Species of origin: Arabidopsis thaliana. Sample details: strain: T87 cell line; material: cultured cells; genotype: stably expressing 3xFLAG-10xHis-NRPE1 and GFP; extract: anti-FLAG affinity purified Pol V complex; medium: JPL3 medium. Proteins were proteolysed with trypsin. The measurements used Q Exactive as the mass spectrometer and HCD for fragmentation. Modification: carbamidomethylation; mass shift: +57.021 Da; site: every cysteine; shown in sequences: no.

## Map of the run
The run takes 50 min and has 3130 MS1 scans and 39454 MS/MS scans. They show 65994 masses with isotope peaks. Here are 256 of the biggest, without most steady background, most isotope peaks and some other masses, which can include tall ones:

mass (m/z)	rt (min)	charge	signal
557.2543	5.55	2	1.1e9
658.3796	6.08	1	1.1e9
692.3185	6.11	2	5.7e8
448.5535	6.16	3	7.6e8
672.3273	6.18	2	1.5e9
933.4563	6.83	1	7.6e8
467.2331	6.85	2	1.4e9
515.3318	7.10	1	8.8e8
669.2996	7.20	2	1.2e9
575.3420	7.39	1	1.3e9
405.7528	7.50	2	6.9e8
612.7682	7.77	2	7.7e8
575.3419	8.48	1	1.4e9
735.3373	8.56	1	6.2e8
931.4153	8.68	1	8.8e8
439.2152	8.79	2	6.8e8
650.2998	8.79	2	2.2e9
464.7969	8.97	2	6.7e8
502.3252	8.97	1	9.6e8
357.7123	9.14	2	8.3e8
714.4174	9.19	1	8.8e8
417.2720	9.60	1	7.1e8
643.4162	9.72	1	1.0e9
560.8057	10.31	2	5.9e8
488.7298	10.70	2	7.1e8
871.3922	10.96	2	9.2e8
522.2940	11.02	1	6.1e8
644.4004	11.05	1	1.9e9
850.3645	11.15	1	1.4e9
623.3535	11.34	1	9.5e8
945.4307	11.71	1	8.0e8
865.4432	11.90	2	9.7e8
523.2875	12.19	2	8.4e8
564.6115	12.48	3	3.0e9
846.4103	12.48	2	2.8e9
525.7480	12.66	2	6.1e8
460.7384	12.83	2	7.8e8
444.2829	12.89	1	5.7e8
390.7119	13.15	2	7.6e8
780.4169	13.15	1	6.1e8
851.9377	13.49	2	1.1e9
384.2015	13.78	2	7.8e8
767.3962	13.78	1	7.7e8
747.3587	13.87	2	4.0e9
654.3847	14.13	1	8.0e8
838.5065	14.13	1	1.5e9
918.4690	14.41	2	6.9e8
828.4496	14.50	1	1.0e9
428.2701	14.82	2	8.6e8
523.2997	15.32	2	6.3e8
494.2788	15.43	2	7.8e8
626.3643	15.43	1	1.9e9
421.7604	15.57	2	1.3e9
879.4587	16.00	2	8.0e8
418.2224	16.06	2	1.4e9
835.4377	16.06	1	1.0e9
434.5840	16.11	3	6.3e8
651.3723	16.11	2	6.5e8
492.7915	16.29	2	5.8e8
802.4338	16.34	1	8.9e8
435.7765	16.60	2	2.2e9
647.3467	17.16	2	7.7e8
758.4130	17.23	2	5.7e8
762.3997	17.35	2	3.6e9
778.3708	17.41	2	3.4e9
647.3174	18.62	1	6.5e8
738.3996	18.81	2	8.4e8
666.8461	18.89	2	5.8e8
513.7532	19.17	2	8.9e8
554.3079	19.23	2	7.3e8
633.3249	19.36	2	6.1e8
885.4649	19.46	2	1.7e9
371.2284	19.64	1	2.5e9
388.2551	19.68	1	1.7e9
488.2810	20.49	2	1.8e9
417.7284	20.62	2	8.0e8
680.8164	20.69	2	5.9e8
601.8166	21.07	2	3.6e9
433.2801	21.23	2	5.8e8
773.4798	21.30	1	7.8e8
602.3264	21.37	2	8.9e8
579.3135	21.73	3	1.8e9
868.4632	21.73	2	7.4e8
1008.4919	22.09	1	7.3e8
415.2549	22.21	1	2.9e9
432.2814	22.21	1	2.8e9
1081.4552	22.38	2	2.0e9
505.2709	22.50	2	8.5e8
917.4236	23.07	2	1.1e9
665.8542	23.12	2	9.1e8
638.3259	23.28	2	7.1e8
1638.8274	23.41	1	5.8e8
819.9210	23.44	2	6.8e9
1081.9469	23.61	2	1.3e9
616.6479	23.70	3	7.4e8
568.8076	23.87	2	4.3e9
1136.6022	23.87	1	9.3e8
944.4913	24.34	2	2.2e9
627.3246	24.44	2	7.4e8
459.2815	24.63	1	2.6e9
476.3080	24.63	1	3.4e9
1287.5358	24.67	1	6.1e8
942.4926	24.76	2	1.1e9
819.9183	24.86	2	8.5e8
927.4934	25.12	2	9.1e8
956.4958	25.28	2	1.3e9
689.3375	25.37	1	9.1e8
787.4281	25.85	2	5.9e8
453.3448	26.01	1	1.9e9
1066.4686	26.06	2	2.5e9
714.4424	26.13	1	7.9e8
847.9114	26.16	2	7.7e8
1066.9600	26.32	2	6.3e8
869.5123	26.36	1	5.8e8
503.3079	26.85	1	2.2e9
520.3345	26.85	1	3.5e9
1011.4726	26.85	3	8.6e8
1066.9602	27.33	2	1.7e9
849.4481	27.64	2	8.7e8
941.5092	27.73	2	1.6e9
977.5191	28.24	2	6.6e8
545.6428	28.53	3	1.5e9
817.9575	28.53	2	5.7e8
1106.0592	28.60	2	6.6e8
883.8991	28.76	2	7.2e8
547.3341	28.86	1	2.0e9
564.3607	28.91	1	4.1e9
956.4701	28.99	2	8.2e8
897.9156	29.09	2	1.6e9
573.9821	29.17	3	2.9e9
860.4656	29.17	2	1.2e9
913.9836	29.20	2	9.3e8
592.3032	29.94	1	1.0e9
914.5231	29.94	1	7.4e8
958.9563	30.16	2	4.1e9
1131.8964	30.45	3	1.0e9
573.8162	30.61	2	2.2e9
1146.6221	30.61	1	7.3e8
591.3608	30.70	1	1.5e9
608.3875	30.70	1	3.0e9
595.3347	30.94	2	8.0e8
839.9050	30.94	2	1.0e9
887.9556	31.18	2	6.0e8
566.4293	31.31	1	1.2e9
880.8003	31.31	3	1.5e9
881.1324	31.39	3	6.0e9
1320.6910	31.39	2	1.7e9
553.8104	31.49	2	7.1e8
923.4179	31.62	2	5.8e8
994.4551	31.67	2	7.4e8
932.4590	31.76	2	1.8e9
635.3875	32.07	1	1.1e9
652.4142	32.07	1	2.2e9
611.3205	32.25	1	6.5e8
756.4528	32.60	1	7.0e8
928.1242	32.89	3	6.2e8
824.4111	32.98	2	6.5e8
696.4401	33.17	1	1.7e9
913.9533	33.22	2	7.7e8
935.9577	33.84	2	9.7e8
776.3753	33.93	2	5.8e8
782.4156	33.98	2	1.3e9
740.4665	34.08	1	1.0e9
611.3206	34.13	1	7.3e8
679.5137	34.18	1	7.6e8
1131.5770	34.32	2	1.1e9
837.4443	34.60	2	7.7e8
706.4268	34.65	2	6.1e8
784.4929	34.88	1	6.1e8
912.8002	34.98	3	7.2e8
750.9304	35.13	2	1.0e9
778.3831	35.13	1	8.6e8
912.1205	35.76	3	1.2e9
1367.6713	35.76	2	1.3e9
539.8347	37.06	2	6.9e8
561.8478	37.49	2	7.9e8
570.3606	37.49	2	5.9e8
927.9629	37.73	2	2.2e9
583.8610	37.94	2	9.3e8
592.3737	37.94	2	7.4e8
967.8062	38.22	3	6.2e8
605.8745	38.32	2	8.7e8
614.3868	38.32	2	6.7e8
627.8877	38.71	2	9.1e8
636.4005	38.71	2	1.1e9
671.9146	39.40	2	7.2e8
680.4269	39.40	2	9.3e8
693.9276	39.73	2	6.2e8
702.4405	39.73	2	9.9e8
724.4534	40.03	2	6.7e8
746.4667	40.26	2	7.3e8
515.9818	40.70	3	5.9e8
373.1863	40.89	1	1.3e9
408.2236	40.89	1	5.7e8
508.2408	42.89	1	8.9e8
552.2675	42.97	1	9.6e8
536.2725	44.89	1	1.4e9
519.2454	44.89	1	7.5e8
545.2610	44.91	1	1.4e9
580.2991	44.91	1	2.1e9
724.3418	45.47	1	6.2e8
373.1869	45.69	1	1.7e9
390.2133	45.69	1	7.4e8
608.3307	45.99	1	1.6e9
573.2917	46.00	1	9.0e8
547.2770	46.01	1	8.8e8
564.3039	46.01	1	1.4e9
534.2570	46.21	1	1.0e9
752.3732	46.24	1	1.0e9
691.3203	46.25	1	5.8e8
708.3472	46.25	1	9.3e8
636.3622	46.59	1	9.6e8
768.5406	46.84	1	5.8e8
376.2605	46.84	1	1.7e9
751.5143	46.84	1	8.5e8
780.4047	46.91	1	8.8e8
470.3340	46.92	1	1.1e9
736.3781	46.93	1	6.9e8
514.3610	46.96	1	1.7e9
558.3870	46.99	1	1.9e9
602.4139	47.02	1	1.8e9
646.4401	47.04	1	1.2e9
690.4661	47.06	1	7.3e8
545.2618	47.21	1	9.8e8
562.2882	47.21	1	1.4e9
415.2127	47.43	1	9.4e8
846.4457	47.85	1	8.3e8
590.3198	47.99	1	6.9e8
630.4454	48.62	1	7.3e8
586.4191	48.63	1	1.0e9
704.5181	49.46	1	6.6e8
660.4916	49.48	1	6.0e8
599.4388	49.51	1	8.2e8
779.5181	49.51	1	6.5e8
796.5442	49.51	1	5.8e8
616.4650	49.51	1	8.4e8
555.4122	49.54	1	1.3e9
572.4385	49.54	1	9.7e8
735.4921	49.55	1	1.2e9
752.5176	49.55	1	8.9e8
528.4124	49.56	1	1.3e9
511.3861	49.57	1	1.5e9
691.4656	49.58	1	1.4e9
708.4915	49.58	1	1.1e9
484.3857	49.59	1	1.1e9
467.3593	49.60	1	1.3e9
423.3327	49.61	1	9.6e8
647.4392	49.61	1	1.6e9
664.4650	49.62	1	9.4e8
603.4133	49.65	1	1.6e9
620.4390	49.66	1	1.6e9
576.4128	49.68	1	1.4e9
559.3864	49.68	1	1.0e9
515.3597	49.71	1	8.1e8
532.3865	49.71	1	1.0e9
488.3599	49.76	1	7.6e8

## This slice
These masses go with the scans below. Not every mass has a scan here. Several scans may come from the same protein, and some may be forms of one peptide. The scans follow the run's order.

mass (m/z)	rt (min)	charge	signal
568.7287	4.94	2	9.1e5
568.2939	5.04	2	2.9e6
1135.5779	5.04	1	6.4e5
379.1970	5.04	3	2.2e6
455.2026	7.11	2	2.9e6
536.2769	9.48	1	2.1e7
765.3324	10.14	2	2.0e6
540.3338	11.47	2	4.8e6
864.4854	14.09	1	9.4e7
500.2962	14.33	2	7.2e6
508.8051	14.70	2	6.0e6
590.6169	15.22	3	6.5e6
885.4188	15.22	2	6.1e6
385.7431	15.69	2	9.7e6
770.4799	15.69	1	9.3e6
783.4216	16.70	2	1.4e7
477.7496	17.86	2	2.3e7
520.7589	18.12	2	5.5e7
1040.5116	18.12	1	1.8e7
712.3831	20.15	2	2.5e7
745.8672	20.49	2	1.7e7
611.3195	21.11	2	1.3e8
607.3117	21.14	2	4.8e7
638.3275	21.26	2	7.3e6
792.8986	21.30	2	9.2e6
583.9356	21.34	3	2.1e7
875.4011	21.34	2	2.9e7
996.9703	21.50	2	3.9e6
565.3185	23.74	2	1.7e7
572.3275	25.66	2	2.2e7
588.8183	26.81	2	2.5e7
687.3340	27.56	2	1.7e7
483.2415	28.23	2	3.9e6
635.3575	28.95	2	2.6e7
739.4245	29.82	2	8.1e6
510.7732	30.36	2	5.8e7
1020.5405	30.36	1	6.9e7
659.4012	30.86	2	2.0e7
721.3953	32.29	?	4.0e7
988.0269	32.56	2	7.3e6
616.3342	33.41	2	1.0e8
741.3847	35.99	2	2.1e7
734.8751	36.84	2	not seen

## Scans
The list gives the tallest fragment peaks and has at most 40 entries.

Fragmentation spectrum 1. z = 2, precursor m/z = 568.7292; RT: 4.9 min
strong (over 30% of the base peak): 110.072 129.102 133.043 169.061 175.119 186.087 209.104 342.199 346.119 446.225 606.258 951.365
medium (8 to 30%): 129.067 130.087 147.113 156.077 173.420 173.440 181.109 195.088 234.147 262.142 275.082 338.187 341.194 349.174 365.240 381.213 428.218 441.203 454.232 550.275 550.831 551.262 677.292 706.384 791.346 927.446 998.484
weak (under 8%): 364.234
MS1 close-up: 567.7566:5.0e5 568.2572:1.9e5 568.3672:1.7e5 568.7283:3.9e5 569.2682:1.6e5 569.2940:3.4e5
Leading candidate: GQCNACPSDK, confident
Protein: EP1-like glycoprotein 3 (At1g78850, Q9ZVA4)
Assigned peaks: 129.102 = y1-18, 130.087 = y1-17, 133.043 = imm(C(cam)), 147.113 = y1, 169.061 = b2-17, 186.087 = b2, 262.142 = y2, 275.082 = internal-CN, 346.119 = b3, 349.174 = y3, 428.218 = y4-18, 446.225 = y4, 606.258 = y5, 677.292 = y6, 791.346 = y7, 951.365 = y8

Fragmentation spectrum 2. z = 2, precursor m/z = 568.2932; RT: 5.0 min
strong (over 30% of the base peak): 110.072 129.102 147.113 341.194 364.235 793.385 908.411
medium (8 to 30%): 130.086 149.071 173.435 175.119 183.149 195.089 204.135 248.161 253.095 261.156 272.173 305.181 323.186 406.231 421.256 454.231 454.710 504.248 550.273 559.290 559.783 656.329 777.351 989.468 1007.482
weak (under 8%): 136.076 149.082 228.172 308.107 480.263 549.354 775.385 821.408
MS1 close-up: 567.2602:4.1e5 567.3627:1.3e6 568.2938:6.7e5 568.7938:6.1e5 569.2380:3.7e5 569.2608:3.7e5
Leading candidate: KVDHSYTGTK, confident
Protein: 110 kDa U5 small nuclear ribonucleoprotein component CLO (CLO, Q9LNC5) (or a close relative)
Assigned peaks: 110.072 = imm(H), 129.102 = y1-18, 130.086 = y1-17, 136.076 = imm(Y), 147.113 = y1, 228.172 = b2, 248.161 = y2, 253.095 = internal-DH, 305.181 = y3, 406.231 = y4, 454.710 = y8^2, 480.263 = b4, 504.248 = y9^2, 559.290 = p-18^2, 559.783 = p-17^2, 656.329 = y6, 775.385 = y7-18, 793.385 = y7, 908.411 = y8, 989.468 = b9, 1007.482 = y9

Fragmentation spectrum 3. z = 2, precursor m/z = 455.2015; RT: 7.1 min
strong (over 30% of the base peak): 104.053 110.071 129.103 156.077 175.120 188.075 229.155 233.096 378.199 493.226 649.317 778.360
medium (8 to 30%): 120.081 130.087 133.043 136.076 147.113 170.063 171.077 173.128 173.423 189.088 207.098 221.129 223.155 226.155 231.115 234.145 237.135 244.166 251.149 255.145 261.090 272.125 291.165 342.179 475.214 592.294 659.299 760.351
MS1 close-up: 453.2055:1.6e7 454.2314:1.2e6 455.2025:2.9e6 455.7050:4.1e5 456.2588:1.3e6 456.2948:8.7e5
Leading candidate: MEGVDSGSK, fairly confident
Protein: EP1-like glycoprotein 3 (At1g78850, Q9ZVA4)
Assigned peaks: 104.053 = imm(M), 129.103 = y1-18, 130.087 = y1-17, 147.113 = y1, 233.096 = a2, 234.145 = y2, 261.090 = b2, 272.125 = internal-GVD, 291.165 = y3, 378.199 = y4, 475.214 = y5-18, 493.226 = y5, 592.294 = y6, 649.317 = y7, 760.351 = y8-18, 778.360 = y8

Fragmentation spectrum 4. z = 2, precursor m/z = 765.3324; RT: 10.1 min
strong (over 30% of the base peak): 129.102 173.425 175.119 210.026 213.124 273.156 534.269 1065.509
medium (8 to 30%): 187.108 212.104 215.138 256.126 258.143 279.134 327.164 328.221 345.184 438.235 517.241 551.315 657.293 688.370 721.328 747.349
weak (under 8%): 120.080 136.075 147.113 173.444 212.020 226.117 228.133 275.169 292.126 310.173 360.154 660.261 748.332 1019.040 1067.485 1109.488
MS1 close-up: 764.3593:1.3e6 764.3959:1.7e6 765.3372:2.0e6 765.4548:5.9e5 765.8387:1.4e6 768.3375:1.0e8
Leading candidate: unknown

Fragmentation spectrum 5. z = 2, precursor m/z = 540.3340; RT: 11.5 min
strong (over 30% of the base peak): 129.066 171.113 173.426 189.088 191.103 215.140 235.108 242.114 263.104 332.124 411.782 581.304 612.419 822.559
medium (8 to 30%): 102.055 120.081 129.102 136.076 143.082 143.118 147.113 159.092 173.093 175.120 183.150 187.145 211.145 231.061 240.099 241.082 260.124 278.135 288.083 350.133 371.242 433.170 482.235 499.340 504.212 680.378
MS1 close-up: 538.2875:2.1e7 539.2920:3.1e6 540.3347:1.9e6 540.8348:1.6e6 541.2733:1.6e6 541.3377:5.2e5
Leading candidate: EQPIIKPVR, confident
Protein: 110 kDa U5 small nuclear ribonucleoprotein component CLO (CLO, Q9LNC5) (or a close relative)
Assigned peaks: 102.055 = a1, 175.120 = y1, 240.099 = b2-18, 241.082 = b2-17, 371.242 = y3, 411.782 = y7^2, 499.340 = y4, 612.419 = y5, 822.559 = y7

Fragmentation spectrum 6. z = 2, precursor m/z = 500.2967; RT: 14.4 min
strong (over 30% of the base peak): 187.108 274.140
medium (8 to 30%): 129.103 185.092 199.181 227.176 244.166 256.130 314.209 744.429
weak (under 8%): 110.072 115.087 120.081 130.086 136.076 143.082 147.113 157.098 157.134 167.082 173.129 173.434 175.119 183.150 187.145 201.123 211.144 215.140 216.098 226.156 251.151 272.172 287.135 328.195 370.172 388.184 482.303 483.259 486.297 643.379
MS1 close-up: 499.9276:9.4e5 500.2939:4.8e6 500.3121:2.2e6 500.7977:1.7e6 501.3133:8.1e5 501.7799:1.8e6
Leading candidate: AALTNTAIPK, confident
Protein: Ribosomal RNA-processing protein 42 (MLP3.20, Q9SSE1)
Assigned peaks: 115.087 = a2, 129.103 = y1-18, 130.086 = y1-17, 143.082 = b2, 147.113 = y1, 226.156 = y2-18, 244.166 = y2, 643.379 = y6, 744.429 = y7

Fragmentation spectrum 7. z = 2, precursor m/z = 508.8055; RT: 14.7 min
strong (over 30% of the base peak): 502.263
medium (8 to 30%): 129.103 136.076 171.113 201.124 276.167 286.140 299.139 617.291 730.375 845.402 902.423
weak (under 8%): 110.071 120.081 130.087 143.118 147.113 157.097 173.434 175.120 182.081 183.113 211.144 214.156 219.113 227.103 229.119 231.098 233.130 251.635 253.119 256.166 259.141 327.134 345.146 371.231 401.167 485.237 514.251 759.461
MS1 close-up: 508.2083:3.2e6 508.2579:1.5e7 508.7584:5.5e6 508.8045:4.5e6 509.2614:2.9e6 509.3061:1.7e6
Leading candidate: KETVLDLAK, leaning
Protein: Sm-like protein LSM7 (LSM7, Q9SI54), if the peptide is right
Assigned peaks: 129.103 = y1-18, 130.087 = y1-17, 147.113 = y1, 201.124 = y2-17, 371.231 = y7-18^2, 759.461 = y7
Looks chimeric with: LGDLDPETR, 2+, precursor 508.26. Ions: 171.113 = b2, 175.120 = y1, 276.167 = y2, 286.140 = b3, 502.263 = y4, 514.251 = b5, 617.291 = y5, 730.375 = y6, 845.402 = y7, 902.423 = y8

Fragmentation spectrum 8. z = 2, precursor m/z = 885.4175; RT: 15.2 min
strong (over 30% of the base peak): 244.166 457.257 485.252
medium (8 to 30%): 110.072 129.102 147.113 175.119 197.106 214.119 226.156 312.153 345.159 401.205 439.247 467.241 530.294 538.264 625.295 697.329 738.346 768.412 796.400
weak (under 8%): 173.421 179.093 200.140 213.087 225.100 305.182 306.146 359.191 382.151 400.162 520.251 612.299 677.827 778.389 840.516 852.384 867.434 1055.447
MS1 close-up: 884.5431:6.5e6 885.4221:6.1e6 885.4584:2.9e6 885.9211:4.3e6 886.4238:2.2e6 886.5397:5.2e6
Leading candidate: VNMACVNHETGVVDPK, fairly confident
Protein: Ubiquitin-conjugating enzyme E2 variant 1D (UEV1D, Q9SVD7)
Assigned peaks: 110.072 = imm(H), 129.102 = y1-18, 147.113 = y1, 214.119 = b2, 226.156 = y2-18, 244.166 = y2, 312.153 = internal-VDP, 345.159 = b3, 359.191 = y3, 677.827 = y12^2, 697.329 = b13-18^2, 1055.447 = b9

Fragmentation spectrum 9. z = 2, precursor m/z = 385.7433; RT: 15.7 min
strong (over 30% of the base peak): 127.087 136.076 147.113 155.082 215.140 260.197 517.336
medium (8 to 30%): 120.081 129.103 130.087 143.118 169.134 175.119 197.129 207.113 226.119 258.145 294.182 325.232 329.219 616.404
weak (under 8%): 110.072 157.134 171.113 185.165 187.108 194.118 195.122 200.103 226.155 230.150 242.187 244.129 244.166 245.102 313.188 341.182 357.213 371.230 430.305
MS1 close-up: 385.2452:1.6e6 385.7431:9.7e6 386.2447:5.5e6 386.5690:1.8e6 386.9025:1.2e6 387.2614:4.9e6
Leading candidate: GPVSGILK, confident
Protein: Major facilitator superfamily protein (MFS1, Q9SW40)
Assigned peaks: 127.087 = a2, 129.103 = y1-18, 130.087 = y1-17, 143.118 = internal-GI-28, 147.113 = y1, 155.082 = b2, 169.134 = internal-PV-28, 171.113 = internal-GI, 187.108 = internal-VS, 197.129 = internal-PV, 226.119 = internal-VSG-18, 226.155 = a3, 242.187 = y2-18, 244.129 = internal-VSG, 258.145 = internal-SGI, 260.197 = y2, 313.188 = a4, 341.182 = b4, 357.213 = internal-VSGI, 371.230 = internal-SGIL, 430.305 = y4, 517.336 = y5, 616.404 = y6

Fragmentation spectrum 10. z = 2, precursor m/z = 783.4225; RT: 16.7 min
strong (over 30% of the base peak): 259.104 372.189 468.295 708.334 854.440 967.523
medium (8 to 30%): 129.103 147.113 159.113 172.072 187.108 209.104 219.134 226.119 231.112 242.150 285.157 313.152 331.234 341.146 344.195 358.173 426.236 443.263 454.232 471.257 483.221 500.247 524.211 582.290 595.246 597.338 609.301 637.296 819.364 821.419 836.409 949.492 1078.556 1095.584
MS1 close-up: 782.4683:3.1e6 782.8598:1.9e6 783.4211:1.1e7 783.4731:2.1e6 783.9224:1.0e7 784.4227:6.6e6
Leading candidate: VSGNLQLAGEEHALK, confident
Protein: Nuclear transport factor 2B (NTF2B, Q9C7F5)
Assigned peaks: 129.103 = y1-18, 147.113 = y1, 159.113 = a2, 172.072 = internal-GN, 187.108 = b2, 209.104 = internal-HA, 226.119 = b3-18, 242.150 = internal-LQ, 259.104 = internal-SGN, 285.157 = internal-GNL, 331.234 = y3, 341.146 = b4-17, 358.173 = b4, 372.189 = internal-SGNL, 443.263 = a5, 454.232 = b5-17, 468.295 = y4, 471.257 = b5, 582.290 = b6-17, 597.338 = y5, 609.301 = b12-18^2, 854.440 = y8, 967.523 = y9, 1078.556 = y10-17, 1095.584 = y10

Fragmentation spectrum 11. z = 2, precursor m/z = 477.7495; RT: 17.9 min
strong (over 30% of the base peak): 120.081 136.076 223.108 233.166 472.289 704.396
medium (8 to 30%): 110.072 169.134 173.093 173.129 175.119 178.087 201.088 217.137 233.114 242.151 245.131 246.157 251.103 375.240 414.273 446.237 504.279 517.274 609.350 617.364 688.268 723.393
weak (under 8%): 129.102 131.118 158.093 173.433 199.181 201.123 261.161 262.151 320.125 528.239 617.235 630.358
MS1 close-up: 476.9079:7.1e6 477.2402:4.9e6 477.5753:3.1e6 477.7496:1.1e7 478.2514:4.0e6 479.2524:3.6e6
Leading candidate: SYSLESIR, confident
Protein: Ribonuclease 1 (RNS1, P42813)
Assigned peaks: 136.076 = imm(Y), 158.093 = y1-17, 173.129 = internal-SL-28, 175.119 = y1, 201.123 = internal-SL, 223.108 = a2, 251.103 = b2, 320.125 = b3-18, 375.240 = y3, 504.279 = y4, 617.364 = y5, 704.396 = y6

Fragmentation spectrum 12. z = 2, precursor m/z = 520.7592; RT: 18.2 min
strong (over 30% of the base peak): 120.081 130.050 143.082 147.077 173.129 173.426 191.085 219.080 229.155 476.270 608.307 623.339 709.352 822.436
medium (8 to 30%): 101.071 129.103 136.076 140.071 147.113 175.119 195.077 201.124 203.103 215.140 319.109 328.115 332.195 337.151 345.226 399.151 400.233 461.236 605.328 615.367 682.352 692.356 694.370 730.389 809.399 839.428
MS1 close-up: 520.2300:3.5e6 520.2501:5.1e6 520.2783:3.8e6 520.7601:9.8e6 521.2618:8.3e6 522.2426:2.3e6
Leading candidate: SMLTFEGQK, confident
Protein: Nuclear transport factor 2B (NTF2B, Q9C7F5) (or a close relative)
Assigned peaks: 101.071 = imm(Q), 120.081 = imm(F), 129.103 = y1-18, 147.113 = y1, 191.085 = a2, 219.080 = b2, 332.195 = y3, 461.236 = y4, 608.307 = y5, 709.352 = y6, 822.436 = y7

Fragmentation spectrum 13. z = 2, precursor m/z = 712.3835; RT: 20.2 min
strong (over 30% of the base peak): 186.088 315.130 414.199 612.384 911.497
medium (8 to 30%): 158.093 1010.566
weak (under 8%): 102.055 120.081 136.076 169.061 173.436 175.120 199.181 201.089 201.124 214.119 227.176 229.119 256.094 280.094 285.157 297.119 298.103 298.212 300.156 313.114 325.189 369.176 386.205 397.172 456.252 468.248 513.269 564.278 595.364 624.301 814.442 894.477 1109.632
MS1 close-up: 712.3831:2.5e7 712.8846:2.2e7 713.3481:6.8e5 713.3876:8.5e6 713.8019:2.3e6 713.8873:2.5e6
Leading candidate: NAEVVPSDPQVIR, confident
Protein: Histone acetyltransferase type B catalytic subunit (HAG2, Q9FJT8)
Assigned peaks: 102.055 = imm(E), 158.093 = a2, 169.061 = b2-17, 175.120 = y1, 186.088 = b2, 201.089 = internal-AE, 201.124 = internal-EV-28, 229.119 = internal-EV, 297.119 = b3-18, 298.103 = b3-17, 300.156 = internal-AEV, 315.130 = b3, 325.189 = internal-PQV, 386.205 = a4, 397.172 = b4-17, 414.199 = b4, 456.252 = y8^2, 513.269 = b5, 595.364 = y5-17, 612.384 = y5, 624.301 = internal-PSDPQV, 814.442 = y7, 894.477 = y8-17, 911.497 = y8, 1010.566 = y9, 1109.632 = y10

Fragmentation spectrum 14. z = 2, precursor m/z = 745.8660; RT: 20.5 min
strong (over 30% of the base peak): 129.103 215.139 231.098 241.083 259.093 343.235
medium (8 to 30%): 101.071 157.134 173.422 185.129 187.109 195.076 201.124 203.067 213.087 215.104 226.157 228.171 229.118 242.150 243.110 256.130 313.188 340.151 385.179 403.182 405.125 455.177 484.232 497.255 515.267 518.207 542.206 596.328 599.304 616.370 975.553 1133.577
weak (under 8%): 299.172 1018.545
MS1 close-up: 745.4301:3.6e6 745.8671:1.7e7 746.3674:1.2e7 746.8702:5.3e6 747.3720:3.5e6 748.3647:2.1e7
Leading candidate: EEVDSSDISSVKPV, fairly confident
Protein: Histone acetyltransferase type B catalytic subunit (HAG2, Q9FJT8)
Assigned peaks: 187.109 = internal-SV, 201.124 = internal-IS, 203.067 = internal-DS, 215.104 = internal-VD, 215.139 = y2, 226.157 = internal-KP, 228.171 = internal-VK, 229.118 = internal-EV, 231.098 = a2, 241.083 = b2-18, 259.093 = b2, 340.151 = b3-18, 343.235 = y3, 403.182 = internal-SSDI, 405.125 = internal-DSSD, 455.177 = b4-18, 542.206 = b5-18, 616.370 = y6, 1018.545 = y10, 1133.577 = y11

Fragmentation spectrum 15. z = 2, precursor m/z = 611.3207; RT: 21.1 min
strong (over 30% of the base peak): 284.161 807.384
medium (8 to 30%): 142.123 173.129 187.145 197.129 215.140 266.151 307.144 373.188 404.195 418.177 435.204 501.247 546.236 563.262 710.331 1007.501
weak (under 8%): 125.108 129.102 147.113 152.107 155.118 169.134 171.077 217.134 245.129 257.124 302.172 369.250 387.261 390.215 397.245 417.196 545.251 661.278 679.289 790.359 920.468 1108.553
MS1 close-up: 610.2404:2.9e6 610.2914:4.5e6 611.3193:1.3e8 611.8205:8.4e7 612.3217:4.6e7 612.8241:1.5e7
Leading candidate: LTSLPFQQCK, confident
Protein: Nuclear transport factor 2B (NTF2B, Q9C7F5)
Assigned peaks: 129.102 = y1-18, 147.113 = y1, 187.145 = a2, 197.129 = b2-18, 215.140 = b2, 217.134 = internal-PF-28, 245.129 = internal-PF, 257.124 = internal-QQ, 284.161 = b3-18, 302.172 = b3, 307.144 = y2, 373.188 = internal-PFQ, 397.245 = b4-18, 404.195 = y6^2, 417.196 = y3-18, 418.177 = y3-17, 435.204 = y3, 501.247 = internal-PFQQ, 545.251 = y4-18, 546.236 = y4-17, 563.262 = y4, 661.278 = internal-PFQQC, 710.331 = y5, 790.359 = y6-17, 807.384 = y6, 920.468 = y7, 1007.501 = y8, 1108.553 = y9

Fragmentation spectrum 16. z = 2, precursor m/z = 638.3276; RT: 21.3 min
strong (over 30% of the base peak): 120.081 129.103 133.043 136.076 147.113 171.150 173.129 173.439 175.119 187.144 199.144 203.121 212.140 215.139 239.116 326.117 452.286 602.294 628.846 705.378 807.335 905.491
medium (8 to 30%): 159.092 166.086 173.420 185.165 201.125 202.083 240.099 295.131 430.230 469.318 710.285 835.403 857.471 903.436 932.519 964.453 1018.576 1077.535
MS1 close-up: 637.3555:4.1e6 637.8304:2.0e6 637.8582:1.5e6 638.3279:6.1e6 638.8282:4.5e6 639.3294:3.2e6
Leading candidate: KLVQPPEGTCF, fairly confident
Protein: Ubiquitin-conjugating enzyme E2 variant 1D (UEV1D, Q9SVD7)
Assigned peaks: 120.081 = imm(F), 133.043 = imm(C(cam)), 166.086 = y1, 326.117 = y2, 452.286 = b4-17, 469.318 = b4, 710.285 = y6, 807.335 = y7, 932.519 = b9-18

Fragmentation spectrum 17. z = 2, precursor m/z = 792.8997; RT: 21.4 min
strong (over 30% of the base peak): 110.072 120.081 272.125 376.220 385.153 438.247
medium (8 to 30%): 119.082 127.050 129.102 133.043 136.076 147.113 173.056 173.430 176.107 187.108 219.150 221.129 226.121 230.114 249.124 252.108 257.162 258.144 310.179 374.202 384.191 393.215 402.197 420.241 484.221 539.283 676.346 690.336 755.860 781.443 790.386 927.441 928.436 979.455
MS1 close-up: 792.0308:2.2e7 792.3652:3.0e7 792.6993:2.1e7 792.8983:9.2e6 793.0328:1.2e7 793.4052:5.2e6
Leading candidate: SGSGLIECPVFPHGK, fairly confident
Protein: Ribonuclease 1 (RNS1, P42813)
Assigned peaks: 110.072 = imm(H), 120.081 = imm(F), 127.050 = b2-18, 129.102 = y1-18, 133.043 = imm(C(cam)), 147.113 = y1, 187.108 = y2-17, 258.144 = internal-SGL, 374.202 = a5, 384.191 = b5-18, 402.197 = b5, 438.247 = y4, 781.443 = y7
Looks chimeric with: GDVFTCSVMHEALHNHYTQK, 3+, precursor 792.03. Ions: 173.056 = b2, 272.125 = b3, 376.220 = y3, 539.283 = y4, 676.346 = y5, 790.386 = y6, 927.441 = y7

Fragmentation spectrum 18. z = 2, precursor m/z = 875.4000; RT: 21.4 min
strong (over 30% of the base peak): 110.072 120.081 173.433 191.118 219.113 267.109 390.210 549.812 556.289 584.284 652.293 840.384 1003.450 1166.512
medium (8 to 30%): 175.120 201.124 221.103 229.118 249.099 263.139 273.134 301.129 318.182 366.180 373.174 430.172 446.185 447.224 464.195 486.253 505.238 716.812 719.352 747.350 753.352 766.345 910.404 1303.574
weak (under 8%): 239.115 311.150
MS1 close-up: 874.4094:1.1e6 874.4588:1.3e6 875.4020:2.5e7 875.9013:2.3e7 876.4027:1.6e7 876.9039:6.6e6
Leading candidate: AFVEHYYSTFDTNR, confident
Protein: Nuclear transport factor 2B (NTF2B, Q9C7F5)
Assigned peaks: 110.072 = imm(H), 120.081 = imm(F), 175.120 = y1, 191.118 = a2, 201.124 = internal-VE-28, 219.113 = b2, 229.118 = internal-VE, 239.115 = internal-EH-28, 249.099 = internal-EH-18, 267.109 = internal-EH, 273.134 = internal-HY-28, 301.129 = internal-HY, 318.182 = b3, 366.180 = internal-VEH, 390.210 = y3, 430.172 = internal-EHY, 447.224 = b4, 464.195 = internal-HYY, 505.238 = y4, 556.289 = a5, 584.284 = b5, 716.812 = y11^2, 719.352 = a6, 747.350 = b6, 753.352 = y6, 766.345 = y12^2, 840.384 = y7, 910.404 = b7, 1003.450 = y8, 1166.512 = y9, 1303.574 = y10

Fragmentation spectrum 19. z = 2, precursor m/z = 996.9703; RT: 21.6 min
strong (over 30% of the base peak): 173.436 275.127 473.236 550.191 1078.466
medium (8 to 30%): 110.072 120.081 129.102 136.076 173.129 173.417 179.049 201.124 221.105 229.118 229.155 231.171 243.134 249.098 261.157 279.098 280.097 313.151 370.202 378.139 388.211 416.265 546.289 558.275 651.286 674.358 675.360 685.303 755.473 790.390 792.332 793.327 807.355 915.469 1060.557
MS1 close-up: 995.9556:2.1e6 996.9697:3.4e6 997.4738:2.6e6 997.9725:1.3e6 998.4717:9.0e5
Leading candidate: HHISTVDCQPSGPASGMLV, fairly confident
Protein: Nuclear transport factor 2B (NTF2B, Q9C7F5)
Assigned peaks: 110.072 = imm(H), 231.171 = y2, 275.127 = b2, 313.151 = internal-QPS, 370.202 = b3-18, 388.211 = b3, 558.275 = b5-18, 651.286 = b12-18^2, 674.358 = y7, 675.360 = b6, 790.390 = b7, 807.355 = b16-18^2, 915.469 = y10, 1078.466 = b9

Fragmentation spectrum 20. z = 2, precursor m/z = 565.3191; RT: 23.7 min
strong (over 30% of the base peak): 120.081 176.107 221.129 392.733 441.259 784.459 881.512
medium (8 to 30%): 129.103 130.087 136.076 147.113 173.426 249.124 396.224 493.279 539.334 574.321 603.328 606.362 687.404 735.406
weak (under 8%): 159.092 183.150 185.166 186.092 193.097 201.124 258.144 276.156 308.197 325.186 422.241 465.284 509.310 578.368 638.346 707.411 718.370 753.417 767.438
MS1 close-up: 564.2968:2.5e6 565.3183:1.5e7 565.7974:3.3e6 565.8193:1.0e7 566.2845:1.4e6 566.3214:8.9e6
Leading candidate: FTPPLNAIEK, confident
Protein: Histone acetyltransferase type B catalytic subunit (HAG2, Q9FJT8)
Assigned peaks: 120.081 = imm(F), 129.103 = y1-18, 130.087 = y1-17, 147.113 = y1, 221.129 = a2, 249.124 = b2, 258.144 = y2-18, 276.156 = y2, 308.197 = internal-PPL, 325.186 = internal-PLN, 392.733 = y7^2, 396.224 = internal-PLNA, 422.241 = internal-PPLN, 441.259 = y8^2, 493.279 = internal-PPLNA, 509.310 = internal-PLNAI, 574.321 = y5, 606.362 = internal-PPLNAI, 687.404 = y6, 767.438 = y7-17, 784.459 = y7, 881.512 = y8

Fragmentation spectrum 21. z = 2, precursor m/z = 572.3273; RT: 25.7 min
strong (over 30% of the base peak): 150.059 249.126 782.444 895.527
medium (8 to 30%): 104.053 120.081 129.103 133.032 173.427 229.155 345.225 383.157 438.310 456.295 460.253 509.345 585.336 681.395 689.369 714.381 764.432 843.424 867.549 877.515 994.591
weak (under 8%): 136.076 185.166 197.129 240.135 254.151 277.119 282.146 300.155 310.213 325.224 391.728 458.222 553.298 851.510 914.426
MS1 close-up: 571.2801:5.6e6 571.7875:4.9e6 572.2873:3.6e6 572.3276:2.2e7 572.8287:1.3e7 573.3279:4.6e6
Leading candidate: KPVIAGDTLVM, confident
Protein: 3-hydroxyacyl-[acyl-carrier-protein] dehydratase (At5g10160, Q9LX13)
Assigned peaks: 104.053 = imm(M), 150.059 = y1, 197.129 = internal-PV, 249.126 = y2, 310.213 = internal-PVI, 325.224 = b3, 391.728 = b8^2, 438.310 = b4, 509.345 = b5, 553.298 = internal-PVIAGD, 681.395 = b7, 764.432 = b8-18, 782.444 = b8, 877.515 = b9-18, 895.527 = b9, 994.591 = b10

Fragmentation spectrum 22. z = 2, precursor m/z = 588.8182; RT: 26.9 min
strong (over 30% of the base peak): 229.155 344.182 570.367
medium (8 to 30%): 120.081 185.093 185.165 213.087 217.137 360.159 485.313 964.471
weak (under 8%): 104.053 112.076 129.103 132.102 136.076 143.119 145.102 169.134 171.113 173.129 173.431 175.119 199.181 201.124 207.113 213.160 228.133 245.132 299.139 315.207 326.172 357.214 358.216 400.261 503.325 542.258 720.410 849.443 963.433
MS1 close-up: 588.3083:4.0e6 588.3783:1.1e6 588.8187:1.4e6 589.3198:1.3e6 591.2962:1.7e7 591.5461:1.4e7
Leading candidate: VLDEAVEFVR, leaning
Protein: Sm-like protein LSM7 (LSM7, Q9SI54), if the peptide is right
Assigned peaks: 120.081 = imm(F), 175.119 = y1, 185.165 = a2, 213.160 = b2, 720.410 = y6, 849.443 = y7, 964.471 = y8

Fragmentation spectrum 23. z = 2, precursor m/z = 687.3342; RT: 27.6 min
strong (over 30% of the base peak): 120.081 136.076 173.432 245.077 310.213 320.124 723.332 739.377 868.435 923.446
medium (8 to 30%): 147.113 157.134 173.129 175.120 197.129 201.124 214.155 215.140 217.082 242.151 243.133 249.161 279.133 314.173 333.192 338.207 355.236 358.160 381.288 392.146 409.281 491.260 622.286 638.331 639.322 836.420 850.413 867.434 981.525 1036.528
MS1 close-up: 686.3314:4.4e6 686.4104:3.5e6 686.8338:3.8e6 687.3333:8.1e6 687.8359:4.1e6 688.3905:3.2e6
Leading candidate: DEFLQTFSTQR selected as M+2, confident
Protein: Histone acetyltransferase type B catalytic subunit (HAG2, Q9FJT8)
Assigned peaks: 120.081 = imm(F), 175.120 = y1, 217.082 = a2, 245.077 = b2, 392.146 = b3, 491.260 = y4, 638.331 = y5, 739.377 = y6, 850.413 = y7-17, 867.434 = y7, 868.435 = y7+i

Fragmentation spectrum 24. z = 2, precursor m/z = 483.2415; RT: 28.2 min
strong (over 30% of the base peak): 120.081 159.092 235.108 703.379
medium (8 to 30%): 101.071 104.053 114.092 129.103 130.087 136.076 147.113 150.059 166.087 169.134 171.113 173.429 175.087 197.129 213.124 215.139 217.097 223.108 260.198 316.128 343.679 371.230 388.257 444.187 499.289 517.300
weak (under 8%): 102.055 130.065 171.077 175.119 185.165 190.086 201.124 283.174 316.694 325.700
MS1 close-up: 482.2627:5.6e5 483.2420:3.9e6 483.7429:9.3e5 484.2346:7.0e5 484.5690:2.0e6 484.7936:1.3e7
Leading candidate: DFWEQIK, confident
Protein: Uncharacterized protein (AN1_LOCUS6532, A0A654EU67)
Assigned peaks: 101.071 = imm(Q), 102.055 = imm(E), 120.081 = imm(F), 129.103 = y1-18, 130.087 = y1-17, 147.113 = y1, 159.092 = imm(W), 235.108 = a2, 260.198 = y2, 316.128 = internal-WE, 343.679 = y5-17^2, 371.230 = y3-17, 388.257 = y3, 444.187 = internal-WEQ, 499.289 = y4-18, 517.300 = y4, 703.379 = y5

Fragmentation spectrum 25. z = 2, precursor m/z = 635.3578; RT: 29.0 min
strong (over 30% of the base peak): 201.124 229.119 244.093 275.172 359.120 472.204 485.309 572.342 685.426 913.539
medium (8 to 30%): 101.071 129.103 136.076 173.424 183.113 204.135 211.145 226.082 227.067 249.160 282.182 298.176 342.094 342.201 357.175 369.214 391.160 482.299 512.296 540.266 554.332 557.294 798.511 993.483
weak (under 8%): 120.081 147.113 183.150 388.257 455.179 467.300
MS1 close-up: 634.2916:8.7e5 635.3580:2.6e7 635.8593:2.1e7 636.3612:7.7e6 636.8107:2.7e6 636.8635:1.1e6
Leading candidate: LDQDILSPLAGK, confident
Protein: Uncharacterized protein (AN1_LOCUS6532, A0A654EU67)
Assigned peaks: 101.071 = imm(Q), 129.103 = y1-18, 147.113 = y1, 183.150 = internal-PL-28, 201.124 = a2, 204.135 = y2, 211.145 = internal-PL, 229.119 = b2, 244.093 = internal-DQ, 275.172 = y3, 282.182 = internal-PLA, 298.176 = internal-LSP, 342.201 = internal-DIL, 357.175 = b3, 359.120 = internal-DQD, 369.214 = internal-SPLA, 388.257 = y4, 455.179 = b4-17, 472.204 = b4, 485.309 = y5, 512.296 = y10-18^2, 554.332 = y6-18, 572.342 = y6, 685.426 = y7, 798.511 = y8, 913.539 = y9

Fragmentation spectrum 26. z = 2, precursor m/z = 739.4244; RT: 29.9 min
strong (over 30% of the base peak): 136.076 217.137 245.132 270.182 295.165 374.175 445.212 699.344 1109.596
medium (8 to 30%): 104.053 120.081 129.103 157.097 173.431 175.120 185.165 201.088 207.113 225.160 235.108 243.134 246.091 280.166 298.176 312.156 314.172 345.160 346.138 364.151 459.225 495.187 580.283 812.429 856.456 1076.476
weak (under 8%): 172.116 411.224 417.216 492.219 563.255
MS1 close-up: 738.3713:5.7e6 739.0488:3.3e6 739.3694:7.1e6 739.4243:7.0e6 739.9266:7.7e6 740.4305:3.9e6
Leading candidate: GVLVPTVIPGSPADR, fairly confident
Protein: Putative protease Do-like 14 (DEGP14, Q3E6S8)
Assigned peaks: 129.103 = a2, 157.097 = b2, 175.120 = y1, 270.182 = b3, 280.166 = internal-VPT-18, 298.176 = internal-VPT, 699.344 = y7, 812.429 = y8, 1109.596 = y11

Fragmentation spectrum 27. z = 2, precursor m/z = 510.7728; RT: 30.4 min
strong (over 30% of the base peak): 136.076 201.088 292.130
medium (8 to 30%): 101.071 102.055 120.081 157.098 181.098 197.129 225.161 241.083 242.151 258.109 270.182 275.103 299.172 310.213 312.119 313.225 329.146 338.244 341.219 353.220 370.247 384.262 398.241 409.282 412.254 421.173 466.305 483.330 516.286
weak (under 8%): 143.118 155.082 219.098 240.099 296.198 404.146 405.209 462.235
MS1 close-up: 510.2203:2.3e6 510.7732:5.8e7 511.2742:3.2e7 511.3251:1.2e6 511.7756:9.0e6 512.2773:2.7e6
Leading candidate: VGLAGLYQEA, confident
Protein: Nuclear transport factor 2B (NTF2B, Q9C7F5)
Assigned peaks: 101.071 = imm(Q), 102.055 = imm(E), 136.076 = imm(Y), 157.098 = b2, 201.088 = y2-18, 219.098 = y2, 242.151 = internal-GLA, 270.182 = b3, 299.172 = internal-GLAG, 313.225 = a4, 329.146 = y3-18, 341.219 = b4, 370.247 = a5, 398.241 = b5, 421.173 = internal-YQE, 462.235 = internal-GLYQ

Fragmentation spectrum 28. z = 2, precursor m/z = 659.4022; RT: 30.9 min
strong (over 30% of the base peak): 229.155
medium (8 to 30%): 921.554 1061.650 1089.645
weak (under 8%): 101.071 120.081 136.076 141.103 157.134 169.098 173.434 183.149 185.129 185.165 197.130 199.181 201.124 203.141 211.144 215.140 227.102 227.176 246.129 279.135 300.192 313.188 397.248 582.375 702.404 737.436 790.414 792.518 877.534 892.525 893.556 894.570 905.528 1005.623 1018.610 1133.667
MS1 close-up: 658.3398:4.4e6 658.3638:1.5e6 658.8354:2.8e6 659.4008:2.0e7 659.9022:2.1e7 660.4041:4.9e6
Leading candidate: AIQLRPLEPAPI, confident
Protein: 110 kDa U5 small nuclear ribonucleoprotein component CLO (CLO, Q9LNC5) (or a close relative)
Assigned peaks: 101.071 = imm(Q), 141.103 = internal-PA-28, 157.134 = a2, 169.098 = internal-PA, 185.129 = b2, 211.144 = y2-18, 227.102 = internal-EP, 229.155 = y2, 300.192 = y3, 313.188 = b3, 397.248 = y4, 582.375 = b5, 792.518 = b7, 892.525 = y8, 893.556 = a8, 921.554 = b8, 1018.610 = b9, 1061.650 = a10, 1089.645 = b10, 1133.667 = y10

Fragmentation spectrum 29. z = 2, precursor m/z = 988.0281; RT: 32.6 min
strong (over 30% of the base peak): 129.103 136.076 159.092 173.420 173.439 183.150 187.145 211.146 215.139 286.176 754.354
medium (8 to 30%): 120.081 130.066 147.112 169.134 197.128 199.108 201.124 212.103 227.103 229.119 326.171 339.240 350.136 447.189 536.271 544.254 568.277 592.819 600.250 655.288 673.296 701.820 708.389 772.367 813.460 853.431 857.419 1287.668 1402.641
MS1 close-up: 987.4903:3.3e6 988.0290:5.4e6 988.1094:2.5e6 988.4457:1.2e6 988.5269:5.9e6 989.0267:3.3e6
Leading candidate: SFDPIKPDIDSAVQTLTK, fairly confident
Protein: Histone acetyltransferase type B catalytic subunit (HAG2, Q9FJT8)
Assigned peaks: 120.081 = imm(F), 129.103 = y1-18, 147.112 = y1, 350.136 = b3, 447.189 = b4, 708.389 = y13^2, 813.460 = y15^2, 1287.668 = y12

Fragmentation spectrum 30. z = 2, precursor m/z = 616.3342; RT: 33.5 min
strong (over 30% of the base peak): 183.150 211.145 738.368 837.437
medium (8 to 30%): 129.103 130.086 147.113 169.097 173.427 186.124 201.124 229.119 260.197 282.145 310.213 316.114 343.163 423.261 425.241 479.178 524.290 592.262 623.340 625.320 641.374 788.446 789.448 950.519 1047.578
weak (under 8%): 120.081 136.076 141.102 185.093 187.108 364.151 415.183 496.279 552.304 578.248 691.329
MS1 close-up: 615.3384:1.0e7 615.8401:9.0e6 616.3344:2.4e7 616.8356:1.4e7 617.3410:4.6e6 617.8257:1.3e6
Leading candidate: (ac)-AAPIVDAEYLK, confident
Protein: L-ascorbate peroxidase 3 (APX3, Q42564)
Assigned peaks: 129.103 = y1-18, 130.086 = y1-17, 136.076 = imm(Y), 141.102 = internal-AP-28, 147.113 = y1, 169.097 = internal-AP, 183.150 = internal-PI-28, 185.093 = b2, 211.145 = internal-PI, 260.197 = y2, 282.145 = b3, 310.213 = internal-PIV, 316.114 = internal-DAE, 364.151 = internal-AEY, 415.183 = internal-VDAE, 423.261 = y3, 425.241 = internal-PIVD, 479.178 = internal-DAEY, 496.279 = internal-PIVDA, 524.290 = y9^2, 552.304 = y4, 623.340 = y5, 625.320 = internal-PIVDAE, 738.368 = y6, 837.437 = y7, 950.519 = y8, 1047.578 = y9

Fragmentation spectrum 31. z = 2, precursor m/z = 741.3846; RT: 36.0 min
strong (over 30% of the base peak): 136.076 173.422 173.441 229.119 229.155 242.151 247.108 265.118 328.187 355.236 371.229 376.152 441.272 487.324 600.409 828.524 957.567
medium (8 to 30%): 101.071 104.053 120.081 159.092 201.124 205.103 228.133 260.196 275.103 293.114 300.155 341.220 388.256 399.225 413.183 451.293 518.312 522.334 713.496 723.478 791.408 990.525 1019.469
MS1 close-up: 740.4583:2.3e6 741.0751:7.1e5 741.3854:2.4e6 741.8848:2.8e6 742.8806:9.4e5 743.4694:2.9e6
Leading candidate: EYTMEDILVQLK, confident
Protein: Ubiquitin-conjugating enzyme E2 variant 1D (UEV1D, Q9SVD7)
Assigned peaks: 101.071 = imm(Q), 104.053 = imm(M), 136.076 = imm(Y), 260.196 = y2, 265.118 = a2, 275.103 = b2-18, 293.114 = b2, 341.220 = internal-LVQ, 371.229 = y3-17, 376.152 = b3-18, 388.256 = y3, 441.272 = internal-DILV, 487.324 = y4, 600.409 = y5, 713.496 = y6, 828.524 = y7, 957.567 = y8

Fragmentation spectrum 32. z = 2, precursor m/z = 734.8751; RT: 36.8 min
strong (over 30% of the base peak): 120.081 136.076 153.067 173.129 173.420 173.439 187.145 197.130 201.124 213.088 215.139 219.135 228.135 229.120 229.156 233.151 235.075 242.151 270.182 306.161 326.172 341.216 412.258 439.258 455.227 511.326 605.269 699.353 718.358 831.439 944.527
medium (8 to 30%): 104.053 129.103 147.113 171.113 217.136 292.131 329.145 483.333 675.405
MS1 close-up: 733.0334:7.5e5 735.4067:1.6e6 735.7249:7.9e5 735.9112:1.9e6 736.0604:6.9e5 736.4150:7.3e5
Leading candidate: VGLAGLYQEASM(ox)LT, leaning
Protein: Nuclear transport factor 2B (NTF2B, Q9C7F5), if the peptide is right
Assigned peaks: 104.053 = imm(M), 129.103 = a2, 136.076 = imm(Y), 215.139 = y2-18, 233.151 = y2, 242.151 = internal-GLA, 270.182 = b3, 329.145 = internal-QEA, 341.216 = b4, 511.326 = b6

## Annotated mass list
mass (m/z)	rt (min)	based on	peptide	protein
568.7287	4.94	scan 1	GQCNACPSDK	At1g78850
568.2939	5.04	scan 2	KVDHSYTGTK	CLO (or a close relative)
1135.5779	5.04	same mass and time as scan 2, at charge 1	KVDHSYTGTK	CLO (or a close relative)
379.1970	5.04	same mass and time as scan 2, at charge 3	KVDHSYTGTK	CLO (or a close relative)
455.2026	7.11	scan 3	MEGVDSGSK	At1g78850
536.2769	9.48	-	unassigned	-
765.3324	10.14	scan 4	unassigned	-
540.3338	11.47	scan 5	EQPIIKPVR	CLO (or a close relative)
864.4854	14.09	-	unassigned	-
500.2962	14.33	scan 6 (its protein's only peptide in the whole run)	AALTNTAIPK	MLP3.20 (rests on one peptide)
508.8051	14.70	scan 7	KETVLDLAK (uncertain)	LSM7, if the peptide is right
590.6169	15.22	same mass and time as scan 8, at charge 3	VNMACVNHETGVVDPK	UEV1D
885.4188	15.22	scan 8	VNMACVNHETGVVDPK	UEV1D
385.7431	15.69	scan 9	GPVSGILK	MFS1
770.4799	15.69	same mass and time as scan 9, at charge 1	GPVSGILK	MFS1
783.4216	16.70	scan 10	VSGNLQLAGEEHALK	NTF2B
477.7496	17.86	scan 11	SYSLESIR	RNS1
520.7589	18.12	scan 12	SMLTFEGQK	NTF2B (or a close relative)
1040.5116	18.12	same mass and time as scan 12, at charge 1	SMLTFEGQK	NTF2B (or a close relative)
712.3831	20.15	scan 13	NAEVVPSDPQVIR	HAG2
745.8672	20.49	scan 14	EEVDSSDISSVKPV	HAG2
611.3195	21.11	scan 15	LTSLPFQQCK	NTF2B
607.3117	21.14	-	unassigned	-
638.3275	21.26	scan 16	KLVQPPEGTCF	UEV1D
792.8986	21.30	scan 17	SGSGLIECPVFPHGK	RNS1
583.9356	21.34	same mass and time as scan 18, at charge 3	AFVEHYYSTFDTNR	NTF2B
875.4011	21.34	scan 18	AFVEHYYSTFDTNR	NTF2B
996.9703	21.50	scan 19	HHISTVDCQPSGPASGMLV	NTF2B
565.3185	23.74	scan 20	FTPPLNAIEK	HAG2
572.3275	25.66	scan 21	KPVIAGDTLVM	3-hydroxyacyl-[acyl-carrier-protein] dehydratase (Q9LX13)
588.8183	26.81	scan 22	VLDEAVEFVR (uncertain)	LSM7, if the peptide is right
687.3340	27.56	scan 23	DEFLQTFSTQR selected as M+2	HAG2
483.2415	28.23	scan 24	DFWEQIK	Uncharacterized protein (A0A654EU67)
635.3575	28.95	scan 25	LDQDILSPLAGK	Uncharacterized protein (A0A654EU67)
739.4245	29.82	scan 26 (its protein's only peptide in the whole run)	GVLVPTVIPGSPADR	DEGP14 (rests on one peptide)
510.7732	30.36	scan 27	VGLAGLYQEA	NTF2B
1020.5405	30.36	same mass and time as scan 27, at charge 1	VGLAGLYQEA	NTF2B
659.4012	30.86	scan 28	AIQLRPLEPAPI	CLO (or a close relative)
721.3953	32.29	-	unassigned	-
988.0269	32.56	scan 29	SFDPIKPDIDSAVQTLTK	HAG2
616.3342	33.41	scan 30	(ac)-AAPIVDAEYLK	APX3
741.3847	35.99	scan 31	EYTMEDILVQLK	UEV1D
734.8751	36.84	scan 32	VGLAGLYQEASM(ox)LT (uncertain)	NTF2B, if the peptide is right

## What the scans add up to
- Scans 1 and 3: 2 peptides of EP1-like glycoprotein 3 (At1g78850, Q9ZVA4). These scans cover residues 248-256 and 330-339 of its 441 residues.
- Scans 2, 5 and 28: 3 peptides of 110 kDa U5 small nuclear ribonucleoprotein component CLO (CLO, Q9LNC5). These scans cover residues 100-108, 462-471 and 929-940 of its 987 residues. Each could also come from a close relative.
- Scans 8, 16 and 31: 3 peptides of Ubiquitin-conjugating enzyme E2 variant 1D (UEV1D, Q9SVD7). These scans cover residues 89-104, 115-126 and 136-146 of its 146 residues.
- Scans 10, 12, 15, 18, 19 and 27: 6 peptides of Nuclear transport factor 2B (NTF2B, Q9C7F5). These scans cover residues 12-44, 55-83 and 85-99 of its 126 residues. 1 of the peptides could also come from a close relative. Scan 32 may belong here too.
- Scans 11 and 17: 2 peptides of Ribonuclease 1 (RNS1, P42813). These scans cover residues 164-171 and 206-220 of its 230 residues.
- Scans 13, 14, 20, 23 and 29: 5 peptides of Histone acetyltransferase type B catalytic subunit (HAG2, Q9FJT8). These scans cover residues 45-58, 125-135, 159-171, 303-320 and 332-341 of its 467 residues.
- Scans 24 and 25: 2 peptides of Uncharacterized protein (AN1_LOCUS6532, A0A654EU67). These scans cover residues 235-246 and 256-262 of its 415 residues.